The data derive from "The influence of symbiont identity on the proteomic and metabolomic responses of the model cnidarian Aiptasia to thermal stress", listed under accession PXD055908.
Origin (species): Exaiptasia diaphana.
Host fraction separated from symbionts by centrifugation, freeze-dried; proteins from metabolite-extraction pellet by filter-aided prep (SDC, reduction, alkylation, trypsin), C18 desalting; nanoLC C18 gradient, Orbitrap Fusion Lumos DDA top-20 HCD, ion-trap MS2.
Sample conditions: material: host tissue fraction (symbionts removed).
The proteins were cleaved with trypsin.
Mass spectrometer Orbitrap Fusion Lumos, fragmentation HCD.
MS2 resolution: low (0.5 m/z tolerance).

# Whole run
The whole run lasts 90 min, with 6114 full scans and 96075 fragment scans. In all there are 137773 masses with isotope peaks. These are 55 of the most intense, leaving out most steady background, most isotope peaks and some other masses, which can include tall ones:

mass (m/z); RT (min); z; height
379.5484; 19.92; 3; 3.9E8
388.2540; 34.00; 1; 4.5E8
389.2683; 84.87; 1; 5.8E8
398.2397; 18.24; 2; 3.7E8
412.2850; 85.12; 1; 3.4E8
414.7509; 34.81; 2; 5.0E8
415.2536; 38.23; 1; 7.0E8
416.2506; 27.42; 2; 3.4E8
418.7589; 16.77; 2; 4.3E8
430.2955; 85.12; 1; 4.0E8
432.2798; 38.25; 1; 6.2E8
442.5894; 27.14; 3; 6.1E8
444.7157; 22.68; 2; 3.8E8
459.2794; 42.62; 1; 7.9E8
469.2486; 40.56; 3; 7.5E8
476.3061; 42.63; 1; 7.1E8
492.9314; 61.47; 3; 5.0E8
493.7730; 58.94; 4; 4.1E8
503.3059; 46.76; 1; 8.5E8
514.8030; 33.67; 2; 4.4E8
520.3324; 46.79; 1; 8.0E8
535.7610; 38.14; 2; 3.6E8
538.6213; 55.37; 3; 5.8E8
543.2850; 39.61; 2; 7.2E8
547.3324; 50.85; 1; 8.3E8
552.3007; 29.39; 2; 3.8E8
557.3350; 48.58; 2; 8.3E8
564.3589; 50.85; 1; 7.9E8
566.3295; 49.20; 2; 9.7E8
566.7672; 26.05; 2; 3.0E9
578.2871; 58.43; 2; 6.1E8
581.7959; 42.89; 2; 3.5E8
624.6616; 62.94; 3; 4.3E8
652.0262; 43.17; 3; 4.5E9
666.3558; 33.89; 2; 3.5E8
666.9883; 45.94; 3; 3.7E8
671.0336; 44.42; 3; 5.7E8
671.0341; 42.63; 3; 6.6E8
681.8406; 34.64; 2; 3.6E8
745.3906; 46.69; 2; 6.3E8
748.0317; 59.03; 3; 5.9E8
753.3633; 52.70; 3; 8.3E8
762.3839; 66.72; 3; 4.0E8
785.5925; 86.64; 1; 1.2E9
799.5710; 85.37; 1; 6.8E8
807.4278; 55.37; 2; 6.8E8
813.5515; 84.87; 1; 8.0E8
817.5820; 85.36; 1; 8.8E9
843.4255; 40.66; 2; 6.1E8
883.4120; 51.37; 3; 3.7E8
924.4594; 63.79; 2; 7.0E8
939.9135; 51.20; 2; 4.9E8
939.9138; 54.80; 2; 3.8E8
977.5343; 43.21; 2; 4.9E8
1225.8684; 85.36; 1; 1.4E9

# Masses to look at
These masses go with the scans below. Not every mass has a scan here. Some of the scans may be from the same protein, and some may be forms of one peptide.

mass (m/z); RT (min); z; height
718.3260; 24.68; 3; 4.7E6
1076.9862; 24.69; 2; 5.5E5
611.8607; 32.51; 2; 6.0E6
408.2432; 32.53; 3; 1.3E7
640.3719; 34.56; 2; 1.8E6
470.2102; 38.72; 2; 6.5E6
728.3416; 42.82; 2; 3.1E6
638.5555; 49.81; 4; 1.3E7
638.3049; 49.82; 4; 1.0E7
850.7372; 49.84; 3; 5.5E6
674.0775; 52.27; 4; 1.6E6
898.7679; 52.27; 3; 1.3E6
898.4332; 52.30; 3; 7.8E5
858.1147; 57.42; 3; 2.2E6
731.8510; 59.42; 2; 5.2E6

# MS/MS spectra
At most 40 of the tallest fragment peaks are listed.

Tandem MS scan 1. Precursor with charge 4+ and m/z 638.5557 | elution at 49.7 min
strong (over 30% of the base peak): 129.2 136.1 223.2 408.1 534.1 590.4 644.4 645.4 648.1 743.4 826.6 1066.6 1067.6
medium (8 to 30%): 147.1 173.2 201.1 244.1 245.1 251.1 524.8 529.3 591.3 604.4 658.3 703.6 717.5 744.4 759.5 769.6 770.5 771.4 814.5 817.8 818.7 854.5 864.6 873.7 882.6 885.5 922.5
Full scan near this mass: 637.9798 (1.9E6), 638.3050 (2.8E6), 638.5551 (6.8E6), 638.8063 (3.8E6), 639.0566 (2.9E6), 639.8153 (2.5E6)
Leading candidate: YSYDELQNNEDLPDHLDLTKK isolated at M+1
Confidence: confident, 99%
Fragment ions: y1-H2O+ = 129.2, Y immonium = 136.1, y1+ = 147.1, a2+ = 223.2, y4++ = 245.1, b2+ = 251.1, b4+ = 529.3, y9++ = 534.1, y10++ = 590.4, y5+ = 604.4, y11++ = 648.1, b5+ = 658.3, y12-H2O++ = 703.6, y6+ = 717.5, y13++ = 769.6, y14++ = 826.6, y7+ = 854.5, y9+ = 1066.6, y9+ isotope = 1067.6

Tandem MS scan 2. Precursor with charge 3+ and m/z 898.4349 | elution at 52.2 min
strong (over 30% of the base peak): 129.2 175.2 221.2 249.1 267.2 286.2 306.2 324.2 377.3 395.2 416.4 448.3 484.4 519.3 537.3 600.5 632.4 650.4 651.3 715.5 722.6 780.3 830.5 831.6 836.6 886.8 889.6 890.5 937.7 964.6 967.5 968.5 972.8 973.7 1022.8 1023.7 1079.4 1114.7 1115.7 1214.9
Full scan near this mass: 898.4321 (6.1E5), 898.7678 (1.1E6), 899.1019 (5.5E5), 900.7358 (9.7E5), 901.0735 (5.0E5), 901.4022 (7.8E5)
Leading candidate: EHGAAALVASDIDSNQFHDDAIQIR
Confidence: confident, 99%
Fragment ions: y1+ = 175.2, b2+ = 267.2, b3-H2O+ = 306.2, b3+ = 324.2, b4-H2O+ = 377.3, b4+ = 395.2, y3+ = 416.4, b5-H2O+ = 448.3, y8++ = 484.4, b6-H2O+ = 519.3, b6+ = 537.3, y5+ = 600.5, b7-H2O+ = 632.4, b7+ = 650.4, y6+ = 715.5, y12++ = 722.6, y13++ = 780.3, y7+ = 830.5, y7+ isotope = 831.6, y14++ = 836.6, y16++ = 937.7, y8+ = 967.5, y8+ isotope = 968.5, y17++ = 972.8, y18++ = 1022.8, y19++ = 1079.4, y9+ or y20++ = 1114.7

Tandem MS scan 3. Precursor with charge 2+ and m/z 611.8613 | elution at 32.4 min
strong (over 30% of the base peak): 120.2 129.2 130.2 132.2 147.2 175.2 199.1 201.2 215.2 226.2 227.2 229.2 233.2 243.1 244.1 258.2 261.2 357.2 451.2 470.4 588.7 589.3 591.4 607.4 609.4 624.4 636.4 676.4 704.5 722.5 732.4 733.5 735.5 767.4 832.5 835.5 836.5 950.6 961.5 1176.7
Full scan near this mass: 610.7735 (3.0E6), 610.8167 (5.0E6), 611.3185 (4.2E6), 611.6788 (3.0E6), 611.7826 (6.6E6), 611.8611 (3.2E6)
Leading candidate: SAAEHLILLQK
Confidence: fairly confident, 90%
Fragment ions: y1-H2O+ = 129.2, y1+ = 147.2, b6+ = 609.4, b7+ = 722.5, b8+ = 835.5

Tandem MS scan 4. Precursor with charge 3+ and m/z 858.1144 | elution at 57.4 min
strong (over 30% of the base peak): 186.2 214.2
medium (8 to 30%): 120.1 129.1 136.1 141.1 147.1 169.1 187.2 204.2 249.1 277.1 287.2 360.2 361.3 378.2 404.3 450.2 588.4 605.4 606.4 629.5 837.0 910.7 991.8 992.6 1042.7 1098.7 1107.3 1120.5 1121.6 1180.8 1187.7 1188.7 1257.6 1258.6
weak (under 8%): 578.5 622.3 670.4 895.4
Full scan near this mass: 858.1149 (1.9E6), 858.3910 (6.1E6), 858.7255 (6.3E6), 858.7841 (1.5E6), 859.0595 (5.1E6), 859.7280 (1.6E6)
Leading candidate: QKGM[+15.9949]APTTQITIVPENIEPVDFK
Confidence: tentative, 60%
Lower-ranked matches: other (tentative, 40%)
Fragment ions: F immonium = 120.1, y1-H2O+ or b2++ = 129.1, y1+ = 147.1, y2-NH3+ = 277.1, b11-H2O++ = 578.5, y5+ = 605.4, y5+ isotope = 606.4, b6+ = 629.5, y10+ = 1187.7, y10+ isotope = 1188.7

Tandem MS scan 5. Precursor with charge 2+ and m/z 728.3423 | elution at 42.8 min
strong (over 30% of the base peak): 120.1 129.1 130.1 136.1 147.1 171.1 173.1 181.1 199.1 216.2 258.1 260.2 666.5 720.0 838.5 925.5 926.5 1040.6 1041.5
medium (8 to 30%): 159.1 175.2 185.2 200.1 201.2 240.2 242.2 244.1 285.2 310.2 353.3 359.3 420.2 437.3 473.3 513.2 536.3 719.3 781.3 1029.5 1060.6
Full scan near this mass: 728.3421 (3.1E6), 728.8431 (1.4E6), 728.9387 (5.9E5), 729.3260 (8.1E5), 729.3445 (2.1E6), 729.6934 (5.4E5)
Leading candidate: QSSLDSGDC[+57.0215]FVLK
Confidence: confident, 99%
Fragment ions: F immonium = 120.1, y1-H2O+ = 129.1, y1+ = 147.1, b2-NH3+ = 199.1, b2+ = 216.2, y2-H2O+ = 242.2, y2+ = 260.2, b3-H2O+ = 285.2, y3+ = 359.3, b5-H2O+ = 513.2, y5+ = 666.5, prec-H2O++ = 719.3, y6+ = 781.3, y7+ = 838.5, y8+ = 925.5, y8+ isotope = 926.5, y9+ = 1040.6, y9+ isotope = 1041.5

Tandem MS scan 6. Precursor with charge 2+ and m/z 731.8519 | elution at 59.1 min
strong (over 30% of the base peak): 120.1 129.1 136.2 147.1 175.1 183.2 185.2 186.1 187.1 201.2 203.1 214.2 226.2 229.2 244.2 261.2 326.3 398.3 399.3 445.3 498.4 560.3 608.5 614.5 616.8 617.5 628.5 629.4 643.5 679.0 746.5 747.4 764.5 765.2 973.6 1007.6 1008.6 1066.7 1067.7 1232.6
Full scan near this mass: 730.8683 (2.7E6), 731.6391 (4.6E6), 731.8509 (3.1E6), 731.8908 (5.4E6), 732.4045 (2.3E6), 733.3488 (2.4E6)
Leading candidate: TEPQNFWDALGGK
Confidence: confident, 99%
Fragment ions: F immonium = 120.1, y1-H2O+ = 129.1, y1+ = 147.1, a2+ = 203.1, y3+ = 261.2, y5+ = 445.3, y6+ = 560.3, y11++ = 616.8, y7+ = 746.5, y9+ = 1007.6, y9+ isotope = 1008.6, y11+ = 1232.6

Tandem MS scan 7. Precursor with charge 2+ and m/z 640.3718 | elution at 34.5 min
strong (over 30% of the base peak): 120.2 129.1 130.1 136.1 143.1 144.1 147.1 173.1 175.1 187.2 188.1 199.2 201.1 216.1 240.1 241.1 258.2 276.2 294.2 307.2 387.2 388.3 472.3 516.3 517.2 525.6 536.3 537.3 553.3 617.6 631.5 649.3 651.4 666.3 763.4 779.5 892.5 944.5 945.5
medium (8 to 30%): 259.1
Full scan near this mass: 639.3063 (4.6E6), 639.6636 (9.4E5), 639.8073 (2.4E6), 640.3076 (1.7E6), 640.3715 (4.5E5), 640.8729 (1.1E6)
Leading candidate: [+57.0215]-SAAEHLILLQK
Confidence: doubtful, 25%
Lower-ranked matches: SAAEH[+57.0215]LILLQK (doubtful, 20%); other (tentative, 55%)
The doubt is over which residue is modified.
Fragment ions for the first candidate: y1-H2O+ = 129.1, y1+ = 147.1, b2+ = 216.1, y3+ = 388.3, b5+ = 553.3, prec-H2O++ = 631.5, b6+ = 666.3, b7+ = 779.5, b8+ = 892.5

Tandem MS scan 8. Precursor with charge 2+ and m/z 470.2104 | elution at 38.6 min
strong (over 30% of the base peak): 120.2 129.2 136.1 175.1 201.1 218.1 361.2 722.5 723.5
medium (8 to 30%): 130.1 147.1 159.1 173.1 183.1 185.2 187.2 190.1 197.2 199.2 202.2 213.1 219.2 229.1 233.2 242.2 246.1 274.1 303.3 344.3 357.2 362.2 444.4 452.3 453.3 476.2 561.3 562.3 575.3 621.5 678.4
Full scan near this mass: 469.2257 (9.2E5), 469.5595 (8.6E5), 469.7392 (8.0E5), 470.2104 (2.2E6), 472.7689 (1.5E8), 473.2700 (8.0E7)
Leading candidate: GC[+57.0215]FVDWR
Confidence: fairly confident, 90%
Fragment ions: F immonium = 120.2, W immonium = 159.1, y1+ = 175.1, a2+ = 190.1, b2+ = 218.1, y2+ = 361.2, y2+ isotope = 362.2, y3+ = 476.2, b5-H2O+ = 561.3, y4+ = 575.3, y5+ = 722.5, y5+ isotope = 723.5

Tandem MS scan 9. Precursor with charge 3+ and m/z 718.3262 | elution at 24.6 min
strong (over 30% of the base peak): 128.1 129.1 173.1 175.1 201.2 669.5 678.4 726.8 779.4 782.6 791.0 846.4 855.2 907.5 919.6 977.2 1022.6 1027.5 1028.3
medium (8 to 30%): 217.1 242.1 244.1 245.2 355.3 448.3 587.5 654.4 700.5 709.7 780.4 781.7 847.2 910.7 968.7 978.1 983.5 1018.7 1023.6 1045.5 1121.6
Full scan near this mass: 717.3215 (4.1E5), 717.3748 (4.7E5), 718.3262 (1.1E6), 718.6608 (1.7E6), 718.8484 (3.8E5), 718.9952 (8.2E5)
Leading candidate: VTDEQQDSEVDKTTELC[+57.0215]R
Confidence: confident, 99%
Fragment ions: a2+ = 173.1, y1+ = 175.1, b2+ = 201.2, y3+ = 448.3, y11++ = 669.5, y5+ = 678.4, y12++ = 726.8, y6+ = 779.4, y6+ isotope = 780.4, y13++ = 791.0, y14++ = 855.2, y7+ = 907.5, y15++ = 919.6, y16++ = 977.2, y17-H2O++ = 1018.7, y8+ = 1022.6, y8+ isotope = 1023.6, y17++ = 1027.5, y9+ = 1121.6

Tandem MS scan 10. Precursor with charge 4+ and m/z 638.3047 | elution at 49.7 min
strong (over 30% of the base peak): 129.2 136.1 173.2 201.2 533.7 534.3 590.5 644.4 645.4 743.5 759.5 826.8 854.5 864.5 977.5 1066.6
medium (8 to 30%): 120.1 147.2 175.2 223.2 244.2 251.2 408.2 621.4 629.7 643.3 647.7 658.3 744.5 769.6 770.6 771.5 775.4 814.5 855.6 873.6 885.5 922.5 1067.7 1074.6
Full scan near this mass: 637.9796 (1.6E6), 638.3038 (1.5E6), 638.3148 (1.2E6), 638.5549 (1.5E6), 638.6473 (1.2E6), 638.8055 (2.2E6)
Leading candidate: YSYDELQNNEDLPDHLDLTKK
Confidence: confident, 99%
Fragment ions: y1-H2O+ = 129.2, Y immonium = 136.1, y1+ = 147.2, a2+ = 223.2, b2+ = 251.2, y10++ = 590.5, y11++ = 647.7, b5+ = 658.3, y13++ = 769.6, y14++ = 826.8, y7+ = 854.5, y7+ isotope = 855.6, y9+ = 1066.6, y9+ isotope = 1067.7

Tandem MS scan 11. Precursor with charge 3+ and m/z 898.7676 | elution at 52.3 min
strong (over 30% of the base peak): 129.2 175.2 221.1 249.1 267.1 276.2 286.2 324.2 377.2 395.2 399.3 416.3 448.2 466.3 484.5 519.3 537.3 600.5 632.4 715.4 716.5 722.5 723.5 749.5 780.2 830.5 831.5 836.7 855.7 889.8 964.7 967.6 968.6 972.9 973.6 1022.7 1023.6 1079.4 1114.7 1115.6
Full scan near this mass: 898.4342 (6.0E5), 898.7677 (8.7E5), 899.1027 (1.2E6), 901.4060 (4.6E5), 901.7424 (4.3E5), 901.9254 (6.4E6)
Leading candidate: EHGAAALVASDIDSNQFHDDAIQIR isolated at M+1
Confidence: confident, 98%
Fragment ions: y1+ = 175.2, b2+ = 267.1, b3+ = 324.2, b4-H2O+ = 377.2, b4+ = 395.2, y3+ = 416.3, b5-H2O+ = 448.2, b5+ = 466.3, b6-H2O+ = 519.3, b6+ = 537.3, y5+ = 600.5, b7-H2O+ = 632.4, y6+ = 715.4, y12++ = 722.5, b8+ = 749.5, y13++ = 780.2, y7+ = 830.5, y14++ = 836.7, y8+ = 967.6, y8+ isotope = 968.6, y17++ = 972.9, y18++ = 1022.7, y19++ = 1079.4, y9+ = 1114.7, y9+ isotope = 1115.6

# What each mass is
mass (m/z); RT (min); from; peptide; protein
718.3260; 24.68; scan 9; VTDEQQDSEVDKTTELC[+57.0215]R; HP domain-containing protein (A0A913X6B7)
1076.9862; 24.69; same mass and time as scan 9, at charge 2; VTDEQQDSEVDKTTELC[+57.0215]R; HP domain-containing protein (A0A913X6B7)
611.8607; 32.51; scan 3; SAAEHLILLQK; HP domain-containing protein (A0A913X6B7)
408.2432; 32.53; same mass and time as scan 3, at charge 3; SAAEHLILLQK; HP domain-containing protein (A0A913X6B7)
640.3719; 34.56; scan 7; [+57.0215]-SAAEHLILLQK (only a guess); HP domain-containing protein (A0A913X6B7), if the peptide is right
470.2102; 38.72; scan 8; GC[+57.0215]FVDWR; HP domain-containing protein (A0A913X6B7)
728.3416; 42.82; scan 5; QSSLDSGDC[+57.0215]FVLK; HP domain-containing protein (A0A913X6B7)
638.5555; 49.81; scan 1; YSYDELQNNEDLPDHLDLTKK isolated at M+1; HP domain-containing protein (A0A913X6B7)
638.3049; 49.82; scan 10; YSYDELQNNEDLPDHLDLTKK; HP domain-containing protein (A0A913X6B7)
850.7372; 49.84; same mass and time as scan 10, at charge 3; YSYDELQNNEDLPDHLDLTKK; HP domain-containing protein (A0A913X6B7)
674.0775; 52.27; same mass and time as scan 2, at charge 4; EHGAAALVASDIDSNQFHDDAIQIR; HP domain-containing protein (A0A913X6B7)
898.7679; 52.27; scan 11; EHGAAALVASDIDSNQFHDDAIQIR isolated at M+1; HP domain-containing protein (A0A913X6B7)
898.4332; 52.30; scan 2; EHGAAALVASDIDSNQFHDDAIQIR; HP domain-containing protein (A0A913X6B7)
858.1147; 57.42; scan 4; QKGM[+15.9949]APTTQITIVPENIEPVDFK (uncertain); HP domain-containing protein (A0A913X6B7), if the peptide is right
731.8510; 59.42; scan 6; TEPQNFWDALGGK; HP domain-containing protein (A0A913X6B7)

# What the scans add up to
- Scans 1, 2, 3, 5, 6, 8, 9, 10 and 11: 7 peptides of HP domain-containing protein (A0A913X6B7). These scans cover residues 246-263, 276-288, 342-348, 466-490, 597-609, 753-763 and 769-789 of its 827 residues. Scans 4 and 7 may belong here too.